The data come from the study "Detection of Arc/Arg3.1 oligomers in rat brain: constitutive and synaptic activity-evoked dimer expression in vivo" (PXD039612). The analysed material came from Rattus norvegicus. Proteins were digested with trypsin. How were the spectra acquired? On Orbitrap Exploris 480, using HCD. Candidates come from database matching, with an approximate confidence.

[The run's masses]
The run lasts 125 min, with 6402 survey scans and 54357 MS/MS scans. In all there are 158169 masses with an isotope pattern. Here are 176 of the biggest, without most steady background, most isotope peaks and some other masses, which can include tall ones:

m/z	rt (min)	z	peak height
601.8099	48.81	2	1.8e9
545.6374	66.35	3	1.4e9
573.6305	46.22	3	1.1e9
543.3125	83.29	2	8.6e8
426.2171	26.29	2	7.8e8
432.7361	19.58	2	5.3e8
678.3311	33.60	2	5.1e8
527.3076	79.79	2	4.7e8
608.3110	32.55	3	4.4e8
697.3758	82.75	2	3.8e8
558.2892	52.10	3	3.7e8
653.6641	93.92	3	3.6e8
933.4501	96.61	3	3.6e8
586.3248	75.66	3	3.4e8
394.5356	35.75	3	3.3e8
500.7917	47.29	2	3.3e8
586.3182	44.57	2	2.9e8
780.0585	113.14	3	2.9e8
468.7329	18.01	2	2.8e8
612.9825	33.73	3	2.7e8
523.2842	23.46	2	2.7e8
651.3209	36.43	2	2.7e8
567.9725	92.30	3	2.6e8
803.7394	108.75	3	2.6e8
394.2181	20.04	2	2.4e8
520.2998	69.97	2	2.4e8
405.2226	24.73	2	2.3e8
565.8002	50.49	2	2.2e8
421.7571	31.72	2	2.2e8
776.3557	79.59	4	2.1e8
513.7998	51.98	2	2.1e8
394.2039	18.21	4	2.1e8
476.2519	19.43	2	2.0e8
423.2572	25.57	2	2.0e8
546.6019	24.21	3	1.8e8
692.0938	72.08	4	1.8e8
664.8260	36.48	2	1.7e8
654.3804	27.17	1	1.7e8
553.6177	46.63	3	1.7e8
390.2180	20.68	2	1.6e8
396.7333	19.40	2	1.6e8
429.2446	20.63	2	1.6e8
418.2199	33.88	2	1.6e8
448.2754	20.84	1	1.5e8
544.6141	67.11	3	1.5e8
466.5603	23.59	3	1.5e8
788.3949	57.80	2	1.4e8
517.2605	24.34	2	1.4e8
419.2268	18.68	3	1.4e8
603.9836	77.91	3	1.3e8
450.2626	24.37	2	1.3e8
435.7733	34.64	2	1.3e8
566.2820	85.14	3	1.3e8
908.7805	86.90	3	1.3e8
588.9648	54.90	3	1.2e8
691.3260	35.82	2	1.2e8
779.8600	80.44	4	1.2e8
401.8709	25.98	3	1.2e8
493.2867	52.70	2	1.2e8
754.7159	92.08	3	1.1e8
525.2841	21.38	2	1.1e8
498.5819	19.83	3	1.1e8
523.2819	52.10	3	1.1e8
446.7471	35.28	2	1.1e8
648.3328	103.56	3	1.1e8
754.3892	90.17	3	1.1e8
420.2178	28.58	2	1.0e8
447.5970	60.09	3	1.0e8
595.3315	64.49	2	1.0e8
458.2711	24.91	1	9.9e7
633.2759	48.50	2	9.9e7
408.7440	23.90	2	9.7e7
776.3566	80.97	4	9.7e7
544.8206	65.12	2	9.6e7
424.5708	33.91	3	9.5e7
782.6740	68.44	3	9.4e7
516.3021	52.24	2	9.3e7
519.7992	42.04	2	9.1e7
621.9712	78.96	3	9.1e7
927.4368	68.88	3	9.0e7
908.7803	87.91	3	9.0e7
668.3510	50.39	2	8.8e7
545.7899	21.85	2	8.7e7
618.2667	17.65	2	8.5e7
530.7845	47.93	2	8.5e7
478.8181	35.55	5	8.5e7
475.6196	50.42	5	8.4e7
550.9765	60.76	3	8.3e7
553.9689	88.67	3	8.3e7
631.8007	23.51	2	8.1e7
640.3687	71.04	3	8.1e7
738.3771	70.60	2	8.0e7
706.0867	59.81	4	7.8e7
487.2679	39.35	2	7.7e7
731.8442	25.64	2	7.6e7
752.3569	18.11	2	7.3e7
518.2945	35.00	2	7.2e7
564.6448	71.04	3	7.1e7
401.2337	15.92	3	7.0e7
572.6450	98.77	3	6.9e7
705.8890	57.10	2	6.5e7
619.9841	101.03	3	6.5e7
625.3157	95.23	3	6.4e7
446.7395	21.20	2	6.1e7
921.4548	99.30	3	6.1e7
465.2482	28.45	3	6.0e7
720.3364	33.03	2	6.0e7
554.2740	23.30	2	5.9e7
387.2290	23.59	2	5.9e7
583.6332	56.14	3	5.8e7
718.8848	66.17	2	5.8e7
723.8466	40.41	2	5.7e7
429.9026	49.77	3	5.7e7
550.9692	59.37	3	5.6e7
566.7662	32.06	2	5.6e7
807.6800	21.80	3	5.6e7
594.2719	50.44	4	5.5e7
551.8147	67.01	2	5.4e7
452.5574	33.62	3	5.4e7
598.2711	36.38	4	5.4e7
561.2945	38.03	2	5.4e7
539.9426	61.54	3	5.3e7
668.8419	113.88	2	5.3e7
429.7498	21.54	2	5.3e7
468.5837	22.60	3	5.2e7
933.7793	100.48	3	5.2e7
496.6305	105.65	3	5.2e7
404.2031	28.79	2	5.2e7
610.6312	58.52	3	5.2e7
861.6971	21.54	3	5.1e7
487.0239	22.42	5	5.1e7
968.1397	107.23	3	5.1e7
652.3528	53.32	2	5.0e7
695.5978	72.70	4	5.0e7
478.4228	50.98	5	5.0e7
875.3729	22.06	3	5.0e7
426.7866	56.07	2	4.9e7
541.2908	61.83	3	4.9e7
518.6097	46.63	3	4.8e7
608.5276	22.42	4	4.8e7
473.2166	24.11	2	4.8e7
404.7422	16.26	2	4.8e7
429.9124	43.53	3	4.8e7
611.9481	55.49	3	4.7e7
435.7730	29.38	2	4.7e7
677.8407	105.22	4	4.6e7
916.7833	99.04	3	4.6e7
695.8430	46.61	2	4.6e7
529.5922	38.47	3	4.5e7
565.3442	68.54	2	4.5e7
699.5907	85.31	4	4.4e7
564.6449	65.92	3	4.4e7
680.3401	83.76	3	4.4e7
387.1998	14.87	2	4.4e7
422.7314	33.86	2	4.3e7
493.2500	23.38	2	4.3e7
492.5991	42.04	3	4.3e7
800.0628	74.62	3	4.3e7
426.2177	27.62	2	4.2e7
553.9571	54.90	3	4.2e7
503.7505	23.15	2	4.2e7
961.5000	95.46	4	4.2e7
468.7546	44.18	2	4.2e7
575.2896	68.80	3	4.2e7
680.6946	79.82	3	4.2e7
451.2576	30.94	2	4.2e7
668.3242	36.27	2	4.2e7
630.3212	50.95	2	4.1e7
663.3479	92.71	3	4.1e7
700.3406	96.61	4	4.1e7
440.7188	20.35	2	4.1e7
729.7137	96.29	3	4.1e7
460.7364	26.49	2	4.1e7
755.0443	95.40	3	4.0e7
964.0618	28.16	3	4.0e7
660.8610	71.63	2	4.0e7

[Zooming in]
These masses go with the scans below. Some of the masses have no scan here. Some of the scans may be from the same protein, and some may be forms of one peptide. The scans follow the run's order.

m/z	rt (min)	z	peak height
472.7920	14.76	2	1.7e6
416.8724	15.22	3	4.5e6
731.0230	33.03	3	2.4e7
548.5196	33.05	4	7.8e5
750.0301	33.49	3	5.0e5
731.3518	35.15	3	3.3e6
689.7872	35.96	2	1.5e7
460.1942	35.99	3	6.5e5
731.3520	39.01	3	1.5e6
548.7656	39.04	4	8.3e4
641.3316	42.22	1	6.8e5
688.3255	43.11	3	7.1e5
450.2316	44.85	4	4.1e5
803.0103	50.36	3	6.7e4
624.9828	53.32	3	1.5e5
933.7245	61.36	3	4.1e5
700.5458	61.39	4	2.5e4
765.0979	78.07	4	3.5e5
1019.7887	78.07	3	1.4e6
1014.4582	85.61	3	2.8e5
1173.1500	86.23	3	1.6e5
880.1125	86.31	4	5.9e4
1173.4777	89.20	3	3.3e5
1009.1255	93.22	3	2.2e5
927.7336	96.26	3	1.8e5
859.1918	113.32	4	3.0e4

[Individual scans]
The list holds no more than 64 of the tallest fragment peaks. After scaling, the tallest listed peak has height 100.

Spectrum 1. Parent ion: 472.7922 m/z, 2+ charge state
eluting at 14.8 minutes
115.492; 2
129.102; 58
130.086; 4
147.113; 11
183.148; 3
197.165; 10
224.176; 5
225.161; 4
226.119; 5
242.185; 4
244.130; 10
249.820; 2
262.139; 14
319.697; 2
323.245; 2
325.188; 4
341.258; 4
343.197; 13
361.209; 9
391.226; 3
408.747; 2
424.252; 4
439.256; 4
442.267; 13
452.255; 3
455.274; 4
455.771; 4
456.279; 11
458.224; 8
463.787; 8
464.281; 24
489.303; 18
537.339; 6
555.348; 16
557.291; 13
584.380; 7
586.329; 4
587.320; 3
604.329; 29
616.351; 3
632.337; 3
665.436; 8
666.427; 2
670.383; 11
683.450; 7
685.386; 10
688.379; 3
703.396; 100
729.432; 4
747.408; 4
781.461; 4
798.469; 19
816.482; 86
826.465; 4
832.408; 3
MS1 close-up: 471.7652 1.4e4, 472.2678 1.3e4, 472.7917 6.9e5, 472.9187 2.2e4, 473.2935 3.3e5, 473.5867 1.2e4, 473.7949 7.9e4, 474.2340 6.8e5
Top hit: KLVDKVDK, probability 0.99
From: Protein kinase C and casein kinase substrate in neurons protein 1 (Pacsin1, Q9Z0W5)
Assigned peaks:
129.10 y1-18
130.09 y1-17
147.11 y1
224.18 b2-18
225.16 b2-17
242.19 b2
244.13 y2-18
262.14 y2
323.25 b3-18
341.26 b3
343.20 y3-18
361.21 y3
391.23 b7-17(2+)
408.75 y7(2+)
439.26 b4-17
442.27 int VDKV
456.28 b4
458.22 int DKVD
463.79 parent-18(2+)
464.28 parent-17(2+)
489.30 y4
584.38 b5
586.33 y5-18
604.33 y5
665.44 b6-18
666.43 b6-17
683.45 b6
685.39 y6-18
703.40 y6
798.47 b7
816.48 y7

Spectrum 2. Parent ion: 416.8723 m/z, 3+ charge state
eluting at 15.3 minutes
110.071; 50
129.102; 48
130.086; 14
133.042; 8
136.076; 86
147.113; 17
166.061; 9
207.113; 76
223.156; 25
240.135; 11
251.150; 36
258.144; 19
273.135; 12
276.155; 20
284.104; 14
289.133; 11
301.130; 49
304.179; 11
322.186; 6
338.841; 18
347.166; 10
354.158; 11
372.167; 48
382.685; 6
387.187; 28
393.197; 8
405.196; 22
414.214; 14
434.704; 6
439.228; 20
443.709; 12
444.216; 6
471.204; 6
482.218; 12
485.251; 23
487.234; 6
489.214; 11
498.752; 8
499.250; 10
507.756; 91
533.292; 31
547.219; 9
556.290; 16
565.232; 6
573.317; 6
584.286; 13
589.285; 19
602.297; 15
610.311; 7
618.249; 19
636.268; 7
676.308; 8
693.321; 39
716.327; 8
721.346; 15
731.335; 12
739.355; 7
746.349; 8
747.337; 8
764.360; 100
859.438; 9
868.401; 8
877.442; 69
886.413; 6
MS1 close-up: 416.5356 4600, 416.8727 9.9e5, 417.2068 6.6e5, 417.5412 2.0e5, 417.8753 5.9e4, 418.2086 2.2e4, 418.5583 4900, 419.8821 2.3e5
Top hit: AYHLAC(cam)KEEK, probability 0.99
From: Protein kinase C and casein kinase substrate in neurons protein 1 (Pacsin1, Q9Z0W5)
Assigned peaks:
110.07 immonium H
129.10 y1-18
130.09 y1-17
133.04 immonium C(cam)
136.08 immonium Y
147.11 y1
207.11 a2
223.16 int HL-28
251.15 int HL
258.14 y2-18
273.14 int YH-28
276.16 y2
289.13 int C(cam)K
301.13 int YH
322.19 int HLA
338.84 y8(3+)
347.17 y5(2+)
354.16 b3-18
372.17 b3
382.69 y6(2+)
387.19 y3-18
393.20 y9(3+)
405.20 y3
414.21 int YHL
439.23 y7(2+)
482.22 int HLAC(cam)
485.25 b4
487.23 b8(2+)
489.21 int AC(cam)KE
498.75 y8-18(2+)
499.25 y8-17(2+)
507.76 y8(2+)
533.29 y4
547.22 int C(cam)KEE
556.29 b5
589.29 y9(2+)
693.32 y5
716.33 b6
746.35 y6-18
747.34 y6-17
764.36 y6
859.44 y7-18
877.44 y7

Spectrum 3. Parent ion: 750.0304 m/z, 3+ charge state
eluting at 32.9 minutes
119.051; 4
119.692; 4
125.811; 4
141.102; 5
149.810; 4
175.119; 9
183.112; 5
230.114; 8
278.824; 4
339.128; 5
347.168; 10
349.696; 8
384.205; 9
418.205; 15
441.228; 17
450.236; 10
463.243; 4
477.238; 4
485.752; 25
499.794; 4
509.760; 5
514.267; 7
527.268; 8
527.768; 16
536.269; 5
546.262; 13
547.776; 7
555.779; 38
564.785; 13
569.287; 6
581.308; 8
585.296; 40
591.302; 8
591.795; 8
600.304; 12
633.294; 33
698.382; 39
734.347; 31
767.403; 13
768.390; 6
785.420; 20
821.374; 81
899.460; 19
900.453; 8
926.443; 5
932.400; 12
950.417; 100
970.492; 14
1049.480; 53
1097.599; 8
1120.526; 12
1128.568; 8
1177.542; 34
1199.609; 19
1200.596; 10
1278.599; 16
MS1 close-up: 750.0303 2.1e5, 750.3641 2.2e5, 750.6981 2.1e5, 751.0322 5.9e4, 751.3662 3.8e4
Top hit: (cam)-KAEGAALSNATGAVESTSQAGDR, probability 0.60; or K(cam)AEGAALSNATGAVESTSQAGDR, probability 0.05; or anything else, probability 0.35
Positional isomers that this scan does not fully resolve.
From: Protein kinase C and casein kinase substrate in neurons protein 1 (Pacsin1, Q9Z0W5), if the peptide is right
Assigned peaks (top candidate):
175.12 y1
230.11 int ATG
347.17 y3
349.70 b7(2+)
384.21 b8-18(2+)
418.21 y4
441.23 b9-18(2+)
450.24 b9(2+)
477.24 b10-17(2+)
485.75 b10(2+)
514.27 b5
527.27 b11-18(2+)
527.77 b11-17(2+)
536.27 b11(2+)
546.26 y5
555.78 b12-18(2+)
564.79 b12(2+)
585.30 b6
591.30 b13-18(2+)
591.80 b13-17(2+)
600.30 b13(2+)
633.29 y6
698.38 b7
734.35 y7
767.40 b8-18
768.39 b8-17
785.42 b8
821.37 y8
899.46 b9
932.40 y9-18
950.42 y9
970.49 b10
1049.48 y10
1120.53 y11
1128.57 b12
1177.54 y12
1199.61 b13
1278.60 y13

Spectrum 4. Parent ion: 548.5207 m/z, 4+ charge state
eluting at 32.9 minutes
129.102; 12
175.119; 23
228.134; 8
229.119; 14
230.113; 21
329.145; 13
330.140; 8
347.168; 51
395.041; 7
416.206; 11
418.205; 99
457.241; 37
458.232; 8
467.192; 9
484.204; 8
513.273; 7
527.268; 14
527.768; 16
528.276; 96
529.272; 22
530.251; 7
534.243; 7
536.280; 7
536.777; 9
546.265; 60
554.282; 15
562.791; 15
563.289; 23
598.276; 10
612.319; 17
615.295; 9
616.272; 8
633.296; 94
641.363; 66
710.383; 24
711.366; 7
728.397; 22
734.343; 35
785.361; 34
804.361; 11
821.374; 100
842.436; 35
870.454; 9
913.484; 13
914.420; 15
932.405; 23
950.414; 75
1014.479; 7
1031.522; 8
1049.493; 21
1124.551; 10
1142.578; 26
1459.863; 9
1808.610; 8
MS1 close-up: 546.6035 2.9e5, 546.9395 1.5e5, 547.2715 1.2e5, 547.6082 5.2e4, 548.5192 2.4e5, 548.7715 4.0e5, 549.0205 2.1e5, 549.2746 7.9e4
Top hit: KAEGAALSNATGAVESTSQAGDR, probability 0.99
From: Protein kinase C and casein kinase substrate in neurons protein 1 (Pacsin1, Q9Z0W5)
Assigned peaks:
175.12 y1
228.13 int GAV
229.12 int VE
230.11 int ATG
329.15 int AEGA
330.14 y3-17
347.17 y3
418.21 y4
457.24 b5
527.27 b12-18(2+)
527.77 b12-17(2+)
528.28 b6
536.28 b12(2+)
536.78 b12(2+)+i
546.27 y5
562.79 b13-18(2+)
612.32 b14-18(2+)
616.27 y6-17
633.30 y6
641.36 b7
710.38 b8-18
711.37 b8-17
728.40 b8
734.34 y7
821.37 y8
842.44 b9
913.48 b10
932.41 y9-18
950.41 y9
1049.49 y10
1142.58 b13

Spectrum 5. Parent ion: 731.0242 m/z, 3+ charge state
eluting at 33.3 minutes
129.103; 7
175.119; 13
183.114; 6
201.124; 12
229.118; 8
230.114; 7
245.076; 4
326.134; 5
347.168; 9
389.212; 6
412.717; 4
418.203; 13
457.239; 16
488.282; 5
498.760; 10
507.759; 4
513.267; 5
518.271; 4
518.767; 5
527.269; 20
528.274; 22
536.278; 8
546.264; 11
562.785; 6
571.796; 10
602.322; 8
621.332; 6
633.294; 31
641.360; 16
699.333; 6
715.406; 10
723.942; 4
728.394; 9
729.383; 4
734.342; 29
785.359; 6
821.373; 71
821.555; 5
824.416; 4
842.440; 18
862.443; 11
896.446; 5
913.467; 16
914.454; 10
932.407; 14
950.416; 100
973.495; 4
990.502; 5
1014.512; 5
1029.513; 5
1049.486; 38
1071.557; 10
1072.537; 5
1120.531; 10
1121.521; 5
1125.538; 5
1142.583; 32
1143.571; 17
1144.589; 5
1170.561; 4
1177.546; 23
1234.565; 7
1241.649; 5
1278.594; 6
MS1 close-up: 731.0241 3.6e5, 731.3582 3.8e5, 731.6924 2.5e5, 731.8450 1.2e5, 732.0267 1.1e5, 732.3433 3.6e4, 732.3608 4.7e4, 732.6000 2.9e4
The same neutral mass as scan 4, at another charge and at about the same time. The peaks in common include that scan's y3, y4, y5, y6, y7, y8, y9 and y10.
Top hit: KAEGAALSNATGAVESTSQAGDR, probability 0.99
From: Protein kinase C and casein kinase substrate in neurons protein 1 (Pacsin1, Q9Z0W5)
Assigned peaks:
175.12 y1
183.11 b2-17
201.12 int LS
229.12 int VE
230.11 int ATG
347.17 y3
412.72 b9-18(2+)
418.20 y4
457.24 b5
498.76 b11-18(2+)
507.76 b11(2+)
527.27 b12-18(2+)
528.27 b6
536.28 b12(2+)
546.26 y5
562.79 b13-18(2+)
571.80 b13(2+)
621.33 b14(2+)
633.29 y6
641.36 b7
728.39 b8
734.34 y7
821.37 y8
824.42 b9-18
842.44 b9
896.45 b10-17
913.47 b10
914.45 b20-17(2+)
932.41 y9-18
950.42 y9
1014.51 b11
1049.49 y10
1071.56 b12
1120.53 y11
1125.54 b13-17
1142.58 b13
1177.55 y12
1241.65 b14
1278.59 y13

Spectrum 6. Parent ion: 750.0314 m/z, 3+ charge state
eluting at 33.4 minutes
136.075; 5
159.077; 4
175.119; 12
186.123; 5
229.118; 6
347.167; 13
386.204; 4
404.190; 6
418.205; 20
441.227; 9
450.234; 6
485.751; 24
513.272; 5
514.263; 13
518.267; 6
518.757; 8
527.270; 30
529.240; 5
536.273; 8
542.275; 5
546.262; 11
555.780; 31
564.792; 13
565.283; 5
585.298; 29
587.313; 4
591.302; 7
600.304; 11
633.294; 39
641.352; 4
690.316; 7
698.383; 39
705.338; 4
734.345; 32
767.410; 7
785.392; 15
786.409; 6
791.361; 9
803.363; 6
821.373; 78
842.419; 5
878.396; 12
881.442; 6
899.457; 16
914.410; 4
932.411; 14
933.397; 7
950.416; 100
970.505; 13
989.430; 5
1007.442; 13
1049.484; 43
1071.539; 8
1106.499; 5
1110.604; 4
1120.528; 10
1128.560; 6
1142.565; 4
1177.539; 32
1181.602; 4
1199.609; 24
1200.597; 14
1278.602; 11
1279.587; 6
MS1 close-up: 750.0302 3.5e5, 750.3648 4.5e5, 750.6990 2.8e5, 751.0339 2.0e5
Relative to scan 4, this peptide measures about 57.02 Da heavier. Recurring here: scan 4's y3, y4, y5, y6, y7, y8, y9 and y10. Moved by the same mass: scan 4's b5 to 514.26, b6 to 585.30, b7 to 698.38, b9 to 899.46, b10 to 970.51.
Top hit: (cam)-KAEGAALSNATGAVESTSQAGDR, probability 0.60; or K(cam)AEGAALSNATGAVESTSQAGDR, probability 0.25
Positional isomers that this scan does not fully resolve.
From: Protein kinase C and casein kinase substrate in neurons protein 1 (Pacsin1, Q9Z0W5)
Assigned peaks (top candidate):
159.08 int TG
175.12 y1
186.12 b1
229.12 int VE
347.17 y3
386.20 b3
418.21 y4
441.23 b9-18(2+)
450.23 b9(2+)
485.75 b10(2+)
514.26 b5
527.27 b11-18(2+)
529.24 y5-17
536.27 b11(2+)
546.26 y5
555.78 b12-18(2+)
564.79 b12(2+)
585.30 b6
591.30 b13-18(2+)
600.30 b13(2+)
633.29 y6
698.38 b7
734.35 y7
767.41 b8-18
803.36 y8-18
821.37 y8
881.44 b9-18
899.46 b9
932.41 y9-18
933.40 y9-17
950.42 y9
970.51 b10
1049.48 y10
1071.54 b11
1120.53 y11
1128.56 b12
1177.54 y12
1181.60 b13-18
1199.61 b13
1278.60 y13

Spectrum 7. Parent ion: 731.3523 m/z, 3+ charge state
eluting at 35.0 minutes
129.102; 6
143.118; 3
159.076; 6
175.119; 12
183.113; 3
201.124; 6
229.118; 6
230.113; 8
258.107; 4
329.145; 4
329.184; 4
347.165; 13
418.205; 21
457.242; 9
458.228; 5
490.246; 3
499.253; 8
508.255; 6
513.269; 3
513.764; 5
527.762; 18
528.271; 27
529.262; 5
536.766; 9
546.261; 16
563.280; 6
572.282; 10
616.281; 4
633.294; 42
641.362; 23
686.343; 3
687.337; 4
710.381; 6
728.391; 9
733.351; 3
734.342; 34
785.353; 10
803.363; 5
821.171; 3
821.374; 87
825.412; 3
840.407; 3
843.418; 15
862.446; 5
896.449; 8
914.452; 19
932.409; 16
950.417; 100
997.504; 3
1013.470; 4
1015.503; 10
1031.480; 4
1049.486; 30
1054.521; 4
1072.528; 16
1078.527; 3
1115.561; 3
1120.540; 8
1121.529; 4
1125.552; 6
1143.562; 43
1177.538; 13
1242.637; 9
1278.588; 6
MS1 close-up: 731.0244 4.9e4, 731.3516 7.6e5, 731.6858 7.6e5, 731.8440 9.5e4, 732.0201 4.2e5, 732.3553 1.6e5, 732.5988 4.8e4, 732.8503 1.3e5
Against scan 4, this peptide measures about 0.98 Da heavier. The peaks in common include scan 4's y3, y4, y5, y6, y7, y8, y9 and y10. Moved by the same mass, divided by the ion's charge: scan 4's b9 to 843.42, b10 to 914.45, b12(2+) to 536.77, b13 to 1143.56.
Top hit: KAEGAALSN(deam)ATGAVESTSQAGDR, probability 0.99
From: Protein kinase C and casein kinase substrate in neurons protein 1 (Pacsin1, Q9Z0W5)
Assigned peaks:
159.08 int TG
175.12 y1
183.11 b2-17
201.12 int LS
229.12 int VE
230.11 int ATG
258.11 int AEG
329.15 int AEGA
329.18 b3
347.17 y3
418.21 y4
457.24 b5
499.25 b11-18(2+)
508.26 b11(2+)
527.76 b12-18(2+)
528.27 b6
536.77 b12(2+)
546.26 y5
563.28 b13-18(2+)
572.28 b13(2+)
633.29 y6
641.36 b7
686.34 b15(2+)
710.38 b8-18
728.39 b8
734.34 y7
803.36 y8-18
821.37 y8
825.41 b9-18
843.42 b9
896.45 b10-18
914.45 b10
932.41 y9-18
950.42 y9
997.50 b11-18
1015.50 b11
1031.48 y10-18
1049.49 y10
1054.52 b12-18
1072.53 b12
1115.56 a13
1125.55 b13-18
1143.56 b13
1177.54 y12
1242.64 b14
1278.59 y13

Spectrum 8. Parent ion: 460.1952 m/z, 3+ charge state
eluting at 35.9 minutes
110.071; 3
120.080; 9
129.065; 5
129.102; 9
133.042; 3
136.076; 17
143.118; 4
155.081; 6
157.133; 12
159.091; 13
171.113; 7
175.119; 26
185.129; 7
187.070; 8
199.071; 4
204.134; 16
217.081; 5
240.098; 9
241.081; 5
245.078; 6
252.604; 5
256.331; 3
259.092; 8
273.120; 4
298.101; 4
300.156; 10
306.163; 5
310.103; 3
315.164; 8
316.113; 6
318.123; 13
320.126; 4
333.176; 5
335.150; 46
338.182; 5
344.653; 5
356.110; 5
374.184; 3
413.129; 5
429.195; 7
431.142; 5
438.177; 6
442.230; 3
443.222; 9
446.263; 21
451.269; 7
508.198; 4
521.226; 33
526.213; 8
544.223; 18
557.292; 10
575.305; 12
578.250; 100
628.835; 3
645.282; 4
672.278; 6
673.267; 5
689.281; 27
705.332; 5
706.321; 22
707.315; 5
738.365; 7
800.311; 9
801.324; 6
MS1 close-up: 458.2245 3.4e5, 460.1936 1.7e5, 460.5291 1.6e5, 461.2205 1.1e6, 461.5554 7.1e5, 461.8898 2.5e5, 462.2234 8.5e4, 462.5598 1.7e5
Top hit: LGEEDEQGWC(cam)R, probability 0.99
From: Protein kinase C and casein kinase substrate in neurons protein 1 (Pacsin1, Q9Z0W5)
Assigned peaks:
133.04 immonium C(cam)
143.12 a2
159.09 immonium W
171.11 b2
175.12 y1
187.07 int GE
217.08 int ED-28
241.08 int EE-18
245.08 int ED
252.60 y3-17(2+)
259.09 int EE
298.10 int GEE-18
300.16 b3
316.11 int GEE
318.12 y2-17
335.15 y2
429.20 b4
431.14 int GEED
521.23 y3
526.21 b5-18
544.22 b5
578.25 y4
673.27 b6
689.28 y5-17
801.32 b7

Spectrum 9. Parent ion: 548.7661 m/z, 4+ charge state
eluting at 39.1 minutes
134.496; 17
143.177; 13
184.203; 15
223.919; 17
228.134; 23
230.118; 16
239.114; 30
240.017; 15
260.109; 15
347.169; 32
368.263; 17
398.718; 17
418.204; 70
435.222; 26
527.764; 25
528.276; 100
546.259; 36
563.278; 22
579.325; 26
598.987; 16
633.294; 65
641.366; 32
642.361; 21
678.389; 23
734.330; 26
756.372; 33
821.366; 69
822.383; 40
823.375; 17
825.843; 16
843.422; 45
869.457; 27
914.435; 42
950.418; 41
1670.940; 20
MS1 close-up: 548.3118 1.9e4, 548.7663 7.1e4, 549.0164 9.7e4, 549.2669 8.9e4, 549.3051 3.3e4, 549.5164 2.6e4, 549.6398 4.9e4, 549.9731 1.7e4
Same neutral mass as scan 7, at another charge, but 4 min later. The peaks in common include that scan's b9, y3, y4, y5, y6, y7, y8 and y9.
Top hit: KAEGAALSN(deam)ATGAVESTSQAGDR, probability 0.90
From: Protein kinase C and casein kinase substrate in neurons protein 1 (Pacsin1, Q9Z0W5)
Assigned peaks:
228.13 int GAV
347.17 y3
418.20 y4
527.76 b12-18(2+)
528.28 b6
546.26 y5
563.28 b13-18(2+)
633.29 y6
641.37 b7
734.33 y7
821.37 y8
843.42 b9
914.44 b20-18(2+)
950.42 y9

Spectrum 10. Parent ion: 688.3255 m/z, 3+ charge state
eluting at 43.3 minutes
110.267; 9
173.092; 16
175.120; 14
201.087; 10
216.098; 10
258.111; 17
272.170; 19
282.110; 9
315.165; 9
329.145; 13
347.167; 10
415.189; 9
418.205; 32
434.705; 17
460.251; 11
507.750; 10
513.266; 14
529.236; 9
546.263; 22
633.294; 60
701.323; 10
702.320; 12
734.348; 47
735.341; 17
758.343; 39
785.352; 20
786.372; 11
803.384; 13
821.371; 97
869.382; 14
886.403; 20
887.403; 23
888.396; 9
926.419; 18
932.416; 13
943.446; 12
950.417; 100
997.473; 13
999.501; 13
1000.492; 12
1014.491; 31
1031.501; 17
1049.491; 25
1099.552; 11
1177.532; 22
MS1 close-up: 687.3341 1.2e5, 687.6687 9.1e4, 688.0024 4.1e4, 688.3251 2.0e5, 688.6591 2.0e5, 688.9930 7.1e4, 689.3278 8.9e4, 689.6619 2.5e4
Against scan 5, this peptide measures about 128.10 Da lighter. The peaks in common include that scan's y4, y5, y6, y7, y8, y9, y10 and y12. Moved by the same mass: scan 5's b5 to 329.15 (b4 here), b7 to 513.27 (b6 here), b12 to 943.45 (b11 here), b13 to 1014.49 (b12 here).
Top hit: AEGAALSNATGAVESTSQAGDR, probability 0.99
From: Protein kinase C and casein kinase substrate in neurons protein 1 (Pacsin1, Q9Z0W5)
Assigned peaks:
173.09 a2
175.12 y1
201.09 b2
216.10 int SQ
258.11 b3
315.17 int LSN
329.15 b4
347.17 y3
418.21 y4
513.27 b6
529.24 y5-17
546.26 y5
633.29 y6
734.35 y7
821.37 y8
926.42 b11-17
932.42 y9-18
943.45 b11
950.42 y9
1014.49 b12
1049.49 y10
1177.53 y12

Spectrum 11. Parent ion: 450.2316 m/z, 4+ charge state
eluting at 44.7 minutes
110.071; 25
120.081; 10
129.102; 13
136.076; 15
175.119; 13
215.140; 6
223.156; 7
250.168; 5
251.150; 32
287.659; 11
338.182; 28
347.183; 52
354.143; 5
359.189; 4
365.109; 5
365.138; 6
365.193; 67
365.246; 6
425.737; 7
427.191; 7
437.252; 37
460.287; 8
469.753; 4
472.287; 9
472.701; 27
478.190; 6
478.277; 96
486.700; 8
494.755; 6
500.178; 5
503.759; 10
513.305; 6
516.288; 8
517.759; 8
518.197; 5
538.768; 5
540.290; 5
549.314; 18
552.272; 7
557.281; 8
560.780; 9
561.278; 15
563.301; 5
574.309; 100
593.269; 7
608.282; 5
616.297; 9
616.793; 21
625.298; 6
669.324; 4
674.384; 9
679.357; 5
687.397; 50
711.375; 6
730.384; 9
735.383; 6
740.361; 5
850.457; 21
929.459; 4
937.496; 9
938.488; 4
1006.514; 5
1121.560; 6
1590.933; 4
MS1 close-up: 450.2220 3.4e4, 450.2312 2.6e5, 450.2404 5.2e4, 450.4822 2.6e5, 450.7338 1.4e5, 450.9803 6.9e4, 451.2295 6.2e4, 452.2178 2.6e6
Top hit: HLNLAENS(-h2o)SYIHVYR, probability 0.75; or HLNLAENSS(-h2o)YIHVYR, probability 0.15
Positional isomers that this scan does not fully resolve.
From: Protein kinase C and casein kinase substrate in neurons protein 1 (Pacsin1, Q9Z0W5)
Assigned peaks (top candidate):
110.07 immonium H
136.08 immonium Y
175.12 y1
223.16 a2
251.15 b2
287.66 y4(2+)
338.18 y2
347.18 b3-18
365.19 b3
425.74 y6(2+)
437.25 y3
478.28 b4
494.76 y8-18(2+)
503.76 y8(2+)
549.31 b5
552.27 y9-17(2+)
557.28 y4-17
560.78 y9(2+)
574.31 y4
616.30 y10-18(2+)
616.79 y10-17(2+)
625.30 y10(2+)
687.40 y5
850.46 y6
937.50 y7
1006.51 y8

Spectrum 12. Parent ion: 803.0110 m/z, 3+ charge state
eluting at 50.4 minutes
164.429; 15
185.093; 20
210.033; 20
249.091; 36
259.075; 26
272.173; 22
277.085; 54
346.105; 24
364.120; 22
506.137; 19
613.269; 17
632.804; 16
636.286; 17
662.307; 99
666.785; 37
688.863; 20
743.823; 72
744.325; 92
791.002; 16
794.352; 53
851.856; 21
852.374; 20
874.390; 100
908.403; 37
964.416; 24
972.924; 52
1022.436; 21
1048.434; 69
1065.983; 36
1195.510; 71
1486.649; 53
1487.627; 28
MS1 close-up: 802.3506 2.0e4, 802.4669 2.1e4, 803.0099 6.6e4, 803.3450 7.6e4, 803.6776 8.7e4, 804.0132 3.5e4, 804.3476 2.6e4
Top hit: unknown

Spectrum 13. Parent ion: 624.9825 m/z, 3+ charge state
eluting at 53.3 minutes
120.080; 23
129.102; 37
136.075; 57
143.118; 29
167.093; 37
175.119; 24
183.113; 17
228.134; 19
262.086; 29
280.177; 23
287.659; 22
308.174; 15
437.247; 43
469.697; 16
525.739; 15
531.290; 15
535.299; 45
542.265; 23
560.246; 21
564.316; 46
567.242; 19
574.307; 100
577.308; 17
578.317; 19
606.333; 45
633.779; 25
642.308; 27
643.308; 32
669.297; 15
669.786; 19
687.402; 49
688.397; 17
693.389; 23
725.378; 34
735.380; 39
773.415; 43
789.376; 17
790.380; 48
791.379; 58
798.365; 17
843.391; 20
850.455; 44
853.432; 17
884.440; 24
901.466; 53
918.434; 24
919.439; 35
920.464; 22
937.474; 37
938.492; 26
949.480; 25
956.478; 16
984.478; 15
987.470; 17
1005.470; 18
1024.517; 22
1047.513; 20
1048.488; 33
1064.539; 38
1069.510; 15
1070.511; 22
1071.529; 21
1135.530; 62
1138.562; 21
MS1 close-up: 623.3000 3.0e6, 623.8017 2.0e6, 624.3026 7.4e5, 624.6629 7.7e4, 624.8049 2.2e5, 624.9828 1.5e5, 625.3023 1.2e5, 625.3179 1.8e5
Top hit: H(cam)LNLAENSSYIHVYR, probability 0.60; or (cam)-HLNLAENSSYIHVYR, probability 0.10; or anything else, probability 0.30
Positional isomers that this scan does not fully resolve.
From: Protein kinase C and casein kinase substrate in neurons protein 1 (Pacsin1, Q9Z0W5), if the peptide is right
Assigned peaks (top candidate):
136.08 immonium Y
167.09 a1
175.12 y1
280.18 a2
287.66 y4(2+)
308.17 b2
437.25 y3
535.30 b4
574.31 y4
606.33 b5
687.40 y5
735.38 b6
850.46 y6
918.43 b8-18
919.44 b8-17
920.46 y7-17
937.47 y7
1005.47 b9-18
1024.52 y8
1138.56 y9

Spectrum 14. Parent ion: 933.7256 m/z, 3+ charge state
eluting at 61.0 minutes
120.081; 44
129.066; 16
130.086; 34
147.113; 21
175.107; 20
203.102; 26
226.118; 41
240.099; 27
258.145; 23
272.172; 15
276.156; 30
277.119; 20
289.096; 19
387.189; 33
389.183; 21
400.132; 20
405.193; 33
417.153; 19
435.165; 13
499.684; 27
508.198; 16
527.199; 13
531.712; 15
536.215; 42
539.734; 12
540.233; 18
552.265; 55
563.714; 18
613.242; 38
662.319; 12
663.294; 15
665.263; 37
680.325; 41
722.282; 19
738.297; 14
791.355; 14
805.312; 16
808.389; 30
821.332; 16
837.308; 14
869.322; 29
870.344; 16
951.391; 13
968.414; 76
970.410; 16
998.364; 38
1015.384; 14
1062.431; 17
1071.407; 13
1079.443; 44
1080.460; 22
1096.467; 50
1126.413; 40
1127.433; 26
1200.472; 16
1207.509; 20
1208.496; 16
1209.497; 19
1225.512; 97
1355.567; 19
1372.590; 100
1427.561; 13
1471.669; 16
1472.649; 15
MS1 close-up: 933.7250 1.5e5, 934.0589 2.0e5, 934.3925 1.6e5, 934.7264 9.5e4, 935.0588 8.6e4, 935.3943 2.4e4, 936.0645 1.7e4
Top hit: TTPQYM(ox)EGM(ox)EQVFEQC(cam)QQFEEK, probability 0.99
From: Protein kinase C and casein kinase substrate in neurons protein 1 (Pacsin1, Q9Z0W5)
Assigned peaks:
120.08 immonium F
130.09 y1-17
147.11 y1
175.11 a2
203.10 b2
226.12 int PQ
258.15 y2-18
276.16 y2
277.12 int FE
289.10 int QC(cam)
387.19 y3-18
389.18 int PQY
405.19 y3
417.15 int QC(cam)Q
536.22 int PQYM(ox)
539.73 y8-18(2+)
540.23 y8-17(2+)
552.27 y4
662.32 y5-18
663.29 y5-17
665.26 int PQYM(ox)E
680.33 y5
722.28 int PQYM(ox)EG
791.36 y6-17
808.39 y6
951.39 y7-17
968.41 y7
1071.41 b9
1079.44 y8-17
1096.47 y8
1200.47 b10
1207.51 y9-18
1208.50 y9-17
1209.50 y9-17+i
1225.51 y9
1355.57 y10-17
1372.59 y10
1427.56 b12
1471.67 y11

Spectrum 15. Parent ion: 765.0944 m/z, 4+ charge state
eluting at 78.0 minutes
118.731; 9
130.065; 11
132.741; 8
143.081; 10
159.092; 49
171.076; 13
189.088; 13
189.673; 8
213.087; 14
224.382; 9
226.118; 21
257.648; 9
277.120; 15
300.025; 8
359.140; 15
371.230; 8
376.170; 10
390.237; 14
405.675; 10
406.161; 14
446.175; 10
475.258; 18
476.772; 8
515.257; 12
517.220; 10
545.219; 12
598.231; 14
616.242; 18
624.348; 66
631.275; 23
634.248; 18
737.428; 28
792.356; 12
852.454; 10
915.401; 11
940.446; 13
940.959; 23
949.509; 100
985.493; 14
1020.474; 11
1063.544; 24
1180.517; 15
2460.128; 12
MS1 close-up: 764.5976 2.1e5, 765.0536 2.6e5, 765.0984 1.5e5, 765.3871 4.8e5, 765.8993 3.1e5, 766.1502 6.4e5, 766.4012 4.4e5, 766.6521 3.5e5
Top hit: STSGPGM(ox)PM(ox)NWPQFEEWNPDLPHTAAK, probability 0.90
From: Protein kinase C and casein kinase substrate in neurons protein 1 (Pacsin1, Q9Z0W5)
Assigned peaks:
143.08 int AA
159.09 immonium W
171.08 b2-18
189.09 b2
213.09 int PD
226.12 int PQ
277.12 int FE
359.14 int PM(ox)N
390.24 y4
406.16 int FEE
475.26 y9(2+)
545.22 int PM(ox)NW
616.24 b7-18
624.35 y6
631.28 int PQFEE
634.25 b7
737.43 y7
852.45 y8
940.45 y16(2+)
949.51 y9
1063.54 y10

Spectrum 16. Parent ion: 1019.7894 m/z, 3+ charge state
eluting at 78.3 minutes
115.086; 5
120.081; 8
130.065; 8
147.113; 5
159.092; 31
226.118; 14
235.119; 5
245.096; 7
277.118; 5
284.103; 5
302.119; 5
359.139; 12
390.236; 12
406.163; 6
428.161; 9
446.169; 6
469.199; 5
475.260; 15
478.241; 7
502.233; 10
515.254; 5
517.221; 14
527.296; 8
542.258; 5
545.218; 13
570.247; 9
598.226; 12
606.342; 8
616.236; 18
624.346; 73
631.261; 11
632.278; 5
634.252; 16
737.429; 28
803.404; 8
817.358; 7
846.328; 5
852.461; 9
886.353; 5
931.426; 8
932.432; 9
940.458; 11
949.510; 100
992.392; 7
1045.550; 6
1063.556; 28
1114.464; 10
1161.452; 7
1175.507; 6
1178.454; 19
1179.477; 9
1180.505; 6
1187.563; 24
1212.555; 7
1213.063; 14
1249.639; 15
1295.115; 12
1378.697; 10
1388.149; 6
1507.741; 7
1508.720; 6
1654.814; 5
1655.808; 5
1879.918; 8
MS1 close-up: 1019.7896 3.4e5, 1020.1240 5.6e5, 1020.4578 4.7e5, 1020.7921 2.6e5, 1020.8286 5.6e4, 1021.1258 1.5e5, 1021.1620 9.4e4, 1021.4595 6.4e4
The same neutral mass as scan 15, in a different charge state and at about the same time. The peaks in common include scan 15's y4, y6, y7, y8, y9, y9(2+), y10 and y16(2+).
Top hit: STSGPGM(ox)PM(ox)NWPQFEEWNPDLPHTAAK, probability 0.98
From: Protein kinase C and casein kinase substrate in neurons protein 1 (Pacsin1, Q9Z0W5)
Assigned peaks:
120.08 immonium F
147.11 y1
159.09 immonium W
226.12 int PQ
235.12 int PH
245.10 int M(ox)P
277.12 int FE
302.12 int PGM(ox)
359.14 int PM(ox)N
390.24 y4
406.16 int FEE
469.20 b6-18
475.26 y9(2+)
478.24 int PHTAA
502.23 int PQFE
527.30 y5
545.22 int PM(ox)NW
606.34 y6-18
616.24 b7-18
624.35 y6
634.25 b7
737.43 y7
817.36 int PQFEEW
852.46 y8
940.46 y16(2+)
949.51 y9
992.39 b10
1045.55 y10-18
1063.56 y10
1114.46 b11-64
1161.45 b11-17
1178.45 b11
1212.56 y20(2+)
1213.06 y20(2+)+i
1249.64 y11
1378.70 y12
1507.74 y13
1654.81 y14
1655.81 y14+i
1879.92 y16

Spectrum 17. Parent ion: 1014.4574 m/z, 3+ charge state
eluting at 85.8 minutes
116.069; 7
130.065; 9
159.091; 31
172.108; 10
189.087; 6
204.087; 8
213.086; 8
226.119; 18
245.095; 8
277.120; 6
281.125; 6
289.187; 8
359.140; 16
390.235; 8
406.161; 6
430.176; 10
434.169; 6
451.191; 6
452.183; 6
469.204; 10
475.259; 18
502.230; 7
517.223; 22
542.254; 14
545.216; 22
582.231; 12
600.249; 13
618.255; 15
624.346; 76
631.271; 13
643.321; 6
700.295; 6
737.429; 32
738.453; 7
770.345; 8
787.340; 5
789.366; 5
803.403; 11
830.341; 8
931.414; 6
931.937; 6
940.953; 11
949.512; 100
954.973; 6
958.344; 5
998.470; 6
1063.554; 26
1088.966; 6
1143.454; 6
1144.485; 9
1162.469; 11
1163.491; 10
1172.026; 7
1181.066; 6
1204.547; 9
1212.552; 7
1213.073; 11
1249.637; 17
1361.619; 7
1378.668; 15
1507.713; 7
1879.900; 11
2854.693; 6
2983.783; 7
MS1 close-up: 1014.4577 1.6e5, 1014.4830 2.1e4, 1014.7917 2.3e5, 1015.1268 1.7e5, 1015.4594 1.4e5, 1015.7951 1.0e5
Against scan 16, the neutral mass is about 16.00 Da lighter. Shared peaks include scan 16's y9, y9(2+), y10, y11, y12, y13, y16 and y20(2+). Moved by the same mass: that scan's b7 to 618.26, b11 to 1162.47.
Top hit: STSGPGMPM(ox)NWPQFEEWNPDLPHTAAK, probability 0.90
From: Protein kinase C and casein kinase substrate in neurons protein 1 (Pacsin1, Q9Z0W5)
Assigned peaks:
159.09 immonium W
189.09 b2
213.09 int PD
226.12 int PQ
245.10 int PM(ox)
277.12 int FE
289.19 y3
359.14 int PM(ox)N
390.24 y4
406.16 int FEE
430.18 int EWN
469.20 b6-18
475.26 y9(2+)
502.23 int PQFE
545.22 int PM(ox)NW
600.25 b7-18
618.26 b7
624.35 y6
631.27 int PQFEE
737.43 y7
931.94 y16-17(2+)
949.51 y9
1063.55 y10
1162.47 b11
1212.55 y20(2+)
1249.64 y11
1378.67 y12
1507.71 y13
1879.90 y16

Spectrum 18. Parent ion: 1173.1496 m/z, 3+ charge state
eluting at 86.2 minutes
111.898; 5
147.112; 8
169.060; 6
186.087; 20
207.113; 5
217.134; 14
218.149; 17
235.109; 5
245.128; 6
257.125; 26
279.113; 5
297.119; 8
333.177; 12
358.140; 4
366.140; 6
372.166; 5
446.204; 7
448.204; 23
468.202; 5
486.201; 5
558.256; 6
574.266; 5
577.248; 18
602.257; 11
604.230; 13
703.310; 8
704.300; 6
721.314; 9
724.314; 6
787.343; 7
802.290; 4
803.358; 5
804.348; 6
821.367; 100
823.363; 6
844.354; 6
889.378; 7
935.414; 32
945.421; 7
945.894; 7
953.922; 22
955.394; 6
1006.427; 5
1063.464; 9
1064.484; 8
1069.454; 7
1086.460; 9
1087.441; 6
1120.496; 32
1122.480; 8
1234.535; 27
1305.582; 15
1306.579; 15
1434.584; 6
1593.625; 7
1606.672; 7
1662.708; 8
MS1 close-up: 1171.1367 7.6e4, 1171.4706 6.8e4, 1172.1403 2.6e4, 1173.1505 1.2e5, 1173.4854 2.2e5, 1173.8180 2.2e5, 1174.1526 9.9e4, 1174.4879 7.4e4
Top hit: GQAYATEWSDDESGNPFGGNEANGGANPFEDDAK, probability 0.99
From: Protein kinase C and casein kinase substrate in neurons protein 1 (Pacsin1, Q9Z0W5)
Assigned peaks:
147.11 y1
169.06 b2-17
186.09 b2
207.11 int AY-28
217.13 int PF-28
218.15 y2
235.11 int AY
245.13 int PF
257.13 b3
333.18 y3
448.20 y4
468.20 y8(2+)
574.27 b6-18
577.25 y5
602.26 int PFGGNE
604.23 int PFEDD
703.31 b7-18
704.30 b7-17
721.31 b7
724.31 y6
803.36 y16(2+)
804.35 y7-17
821.37 y7
889.38 b8-18
935.41 y8
953.92 y19(2+)
1063.46 y10
1120.50 y11
1234.54 y12
1305.58 y13
1306.58 y13+i
1593.63 b15-18
1662.71 y17

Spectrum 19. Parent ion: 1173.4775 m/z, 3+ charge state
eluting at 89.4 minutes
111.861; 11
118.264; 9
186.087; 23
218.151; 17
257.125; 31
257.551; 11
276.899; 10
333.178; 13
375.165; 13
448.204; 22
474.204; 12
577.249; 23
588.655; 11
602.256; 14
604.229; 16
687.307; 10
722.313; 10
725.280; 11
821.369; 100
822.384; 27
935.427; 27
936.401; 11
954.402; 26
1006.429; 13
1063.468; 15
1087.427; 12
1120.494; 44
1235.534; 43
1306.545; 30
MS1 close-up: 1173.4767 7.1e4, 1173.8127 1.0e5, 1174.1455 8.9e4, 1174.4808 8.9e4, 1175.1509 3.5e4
Relative to scan 18, the neutral mass is about 0.98 Da heavier. Shared peaks include that scan's y2, y3, y4, y5, y7, y8, y10 and y11. Shifted by that mass, divided by the ion's charge: that scan's y12 to 1235.53, y13 to 1306.55, y19(2+) to 954.40.
Top hit: GQAYATEWSDDESGNPFGGNEAN(deam)GGANPFEDDAK, probability 0.90
From: Protein kinase C and casein kinase substrate in neurons protein 1 (Pacsin1, Q9Z0W5)
Assigned peaks:
186.09 b2
218.15 y2
257.13 b3
333.18 y3
448.20 y4
474.20 b5-17
577.25 y5
602.26 int PFGGNE
604.23 int PFEDD
821.37 y7
935.43 y8
954.40 y19(2+)
1063.47 y10
1120.49 y11
1235.53 y12
1306.55 y13

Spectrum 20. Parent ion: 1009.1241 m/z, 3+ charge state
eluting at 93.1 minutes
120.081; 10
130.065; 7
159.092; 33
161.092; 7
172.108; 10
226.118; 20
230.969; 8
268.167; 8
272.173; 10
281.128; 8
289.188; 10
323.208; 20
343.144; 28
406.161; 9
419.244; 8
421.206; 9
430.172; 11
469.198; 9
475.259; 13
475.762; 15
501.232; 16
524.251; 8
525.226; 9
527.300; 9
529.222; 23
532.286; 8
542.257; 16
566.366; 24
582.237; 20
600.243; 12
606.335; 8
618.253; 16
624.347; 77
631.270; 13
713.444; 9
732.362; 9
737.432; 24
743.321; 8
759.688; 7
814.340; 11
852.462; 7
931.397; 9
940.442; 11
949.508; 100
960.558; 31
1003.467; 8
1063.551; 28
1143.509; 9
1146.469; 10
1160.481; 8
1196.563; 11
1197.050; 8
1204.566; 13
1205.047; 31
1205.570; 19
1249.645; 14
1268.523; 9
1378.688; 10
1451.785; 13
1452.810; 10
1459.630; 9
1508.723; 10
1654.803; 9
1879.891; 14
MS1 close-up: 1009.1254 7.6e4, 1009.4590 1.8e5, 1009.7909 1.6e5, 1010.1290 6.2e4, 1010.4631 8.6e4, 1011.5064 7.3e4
Relative to scan 17, this peptide measures about 16.00 Da lighter. The peaks in common include scan 17's y6, y7, y9, y9(2+), y10, y11, y12 and y16. Shifted by that mass, divided by the ion's charge: that scan's b11 to 1146.47, y20(2+) to 1204.57.
Top hit: STSGPGMPMNWPQFEEWNPDLPHTAAK, probability 0.90
From: Protein kinase C and casein kinase substrate in neurons protein 1 (Pacsin1, Q9Z0W5)
Assigned peaks:
120.08 immonium F
159.09 immonium W
161.09 a2
226.12 int PQ
289.19 y3
343.14 int PMN
406.16 int FEE
430.17 int EWN
469.20 b6-18
475.26 y9(2+)
475.76 y9(2+)+i
527.30 y5
529.22 int PMNW
532.29 y10(2+)
600.24 b7-18
606.34 y6-18
618.25 b7
624.35 y6
631.27 int PQFEE
737.43 y7
852.46 y8
940.44 y16(2+)
949.51 y9
1003.47 parent-17(3+)
1063.55 y10
1146.47 b11
1204.57 y20(2+)
1249.65 y11
1378.69 y12
1654.80 y14
1879.89 y16

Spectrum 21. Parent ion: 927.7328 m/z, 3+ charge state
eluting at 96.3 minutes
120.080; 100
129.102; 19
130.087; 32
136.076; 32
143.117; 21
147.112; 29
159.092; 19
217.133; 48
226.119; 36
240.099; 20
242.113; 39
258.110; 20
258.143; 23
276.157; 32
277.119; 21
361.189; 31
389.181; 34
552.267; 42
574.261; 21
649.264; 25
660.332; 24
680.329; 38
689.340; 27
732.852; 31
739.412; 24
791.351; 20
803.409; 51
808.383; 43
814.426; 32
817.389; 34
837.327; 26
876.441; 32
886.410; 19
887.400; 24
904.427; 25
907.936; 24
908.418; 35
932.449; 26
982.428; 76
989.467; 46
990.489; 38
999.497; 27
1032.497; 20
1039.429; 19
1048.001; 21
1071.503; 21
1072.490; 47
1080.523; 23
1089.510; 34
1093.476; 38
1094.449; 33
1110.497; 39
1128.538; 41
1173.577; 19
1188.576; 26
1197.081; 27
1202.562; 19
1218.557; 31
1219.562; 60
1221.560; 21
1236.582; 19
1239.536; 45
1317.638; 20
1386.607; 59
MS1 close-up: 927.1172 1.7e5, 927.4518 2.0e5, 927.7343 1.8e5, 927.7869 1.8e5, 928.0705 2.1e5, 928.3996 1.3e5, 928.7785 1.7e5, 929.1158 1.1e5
Top hit: TTPQYMEGMEQVFEQC(pam)QQFEEK, probability 0.40; or anything else, probability 0.60
From: Protein kinase C and casein kinase substrate in neurons protein 1 (Pacsin1, Q9Z0W5), if the peptide is right
Assigned peaks:
120.08 immonium F
129.10 y1-18
130.09 y1-17
136.08 immonium Y
147.11 y1
258.14 y2-18
276.16 y2
389.18 int PQY
552.27 y4
574.26 b5-17
649.26 int PQYME
680.33 y5
791.35 y6-17
808.38 y6
982.43 y7
1039.43 b9
1093.48 y8-17
1110.50 y8
1239.54 y9
1386.61 y10

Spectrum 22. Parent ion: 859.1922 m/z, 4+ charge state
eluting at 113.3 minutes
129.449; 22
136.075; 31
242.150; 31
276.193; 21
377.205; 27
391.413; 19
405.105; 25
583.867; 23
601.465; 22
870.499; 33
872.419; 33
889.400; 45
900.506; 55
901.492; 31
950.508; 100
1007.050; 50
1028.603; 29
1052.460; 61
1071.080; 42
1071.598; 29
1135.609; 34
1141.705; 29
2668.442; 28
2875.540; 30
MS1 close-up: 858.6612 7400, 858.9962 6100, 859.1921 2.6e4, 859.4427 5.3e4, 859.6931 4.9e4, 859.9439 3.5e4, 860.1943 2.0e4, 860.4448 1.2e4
Top hit: ILQM(ox)EEEYIQQLC(cam)EDIIQLKPDVVITEK, probability 0.90
From: T-complex protein 1 subunit gamma (Cct3, Q6P502)
Assigned peaks:
136.08 immonium Y
242.15 int LQ
377.21 y3
870.50 y15(2+)
889.40 b7
900.51 y8
950.51 y16(2+)
1007.05 y17(2+)
1028.60 y9
1052.46 b8
1071.08 y18(2+)
1141.71 y10

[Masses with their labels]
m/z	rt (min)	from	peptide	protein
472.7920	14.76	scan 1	KLVDKVDK	Pacsin1
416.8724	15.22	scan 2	AYHLAC(cam)KEEK	Pacsin1
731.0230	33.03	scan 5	KAEGAALSNATGAVESTSQAGDR	Pacsin1
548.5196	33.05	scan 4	KAEGAALSNATGAVESTSQAGDR	Pacsin1
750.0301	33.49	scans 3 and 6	(cam)-KAEGAALSNATGAVESTSQAGDR (uncertain)	Pacsin1, if the peptide is right
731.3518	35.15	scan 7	KAEGAALSN(deam)ATGAVESTSQAGDR	Pacsin1
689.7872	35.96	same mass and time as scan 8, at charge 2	LGEEDEQGWC(cam)R	Pacsin1
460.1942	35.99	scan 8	LGEEDEQGWC(cam)R	Pacsin1
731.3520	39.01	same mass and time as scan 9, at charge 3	KAEGAALSN(deam)ATGAVESTSQAGDR	Pacsin1
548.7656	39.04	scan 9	KAEGAALSN(deam)ATGAVESTSQAGDR	Pacsin1
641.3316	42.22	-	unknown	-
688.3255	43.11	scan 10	AEGAALSNATGAVESTSQAGDR	Pacsin1
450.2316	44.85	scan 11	HLNLAENS(-h2o)SYIHVYR (site uncertain)	Pacsin1
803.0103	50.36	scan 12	unknown	-
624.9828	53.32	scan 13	H(cam)LNLAENSSYIHVYR (uncertain)	Pacsin1, if the peptide is right
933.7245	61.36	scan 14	TTPQYM(ox)EGM(ox)EQVFEQC(cam)QQFEEK	Pacsin1
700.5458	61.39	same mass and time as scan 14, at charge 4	TTPQYM(ox)EGM(ox)EQVFEQC(cam)QQFEEK	Pacsin1
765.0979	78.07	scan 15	STSGPGM(ox)PM(ox)NWPQFEEWNPDLPHTAAK	Pacsin1
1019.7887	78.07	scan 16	STSGPGM(ox)PM(ox)NWPQFEEWNPDLPHTAAK	Pacsin1
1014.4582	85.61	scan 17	STSGPGMPM(ox)NWPQFEEWNPDLPHTAAK	Pacsin1
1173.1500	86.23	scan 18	GQAYATEWSDDESGNPFGGNEANGGANPFEDDAK	Pacsin1
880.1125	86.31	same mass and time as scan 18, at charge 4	GQAYATEWSDDESGNPFGGNEANGGANPFEDDAK	Pacsin1
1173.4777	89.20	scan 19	GQAYATEWSDDESGNPFGGNEAN(deam)GGANPFEDDAK	Pacsin1
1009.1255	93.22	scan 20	STSGPGMPMNWPQFEEWNPDLPHTAAK	Pacsin1
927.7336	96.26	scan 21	TTPQYMEGMEQVFEQC(pam)QQFEEK (only a guess)	Pacsin1, if the peptide is right
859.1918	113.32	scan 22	ILQM(ox)EEEYIQQLC(cam)EDIIQLKPDVVITEK	Cct3

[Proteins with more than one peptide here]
- Scans 1, 2, 4, 5, 6, 7, 8, 9, 10, 11, 14, 15, 16, 17, 18, 19 and 20: 9 peptides of Protein kinase C and casein kinase substrate in neurons protein 1 (Pacsin1, Q9Z0W5). These scans cover residues 156-165, 187-194, 216-237, 252-266, 286-312, 319-341, 350-383 and 412-422 of its 441 residues. Scans 3, 13 and 21 may belong here too.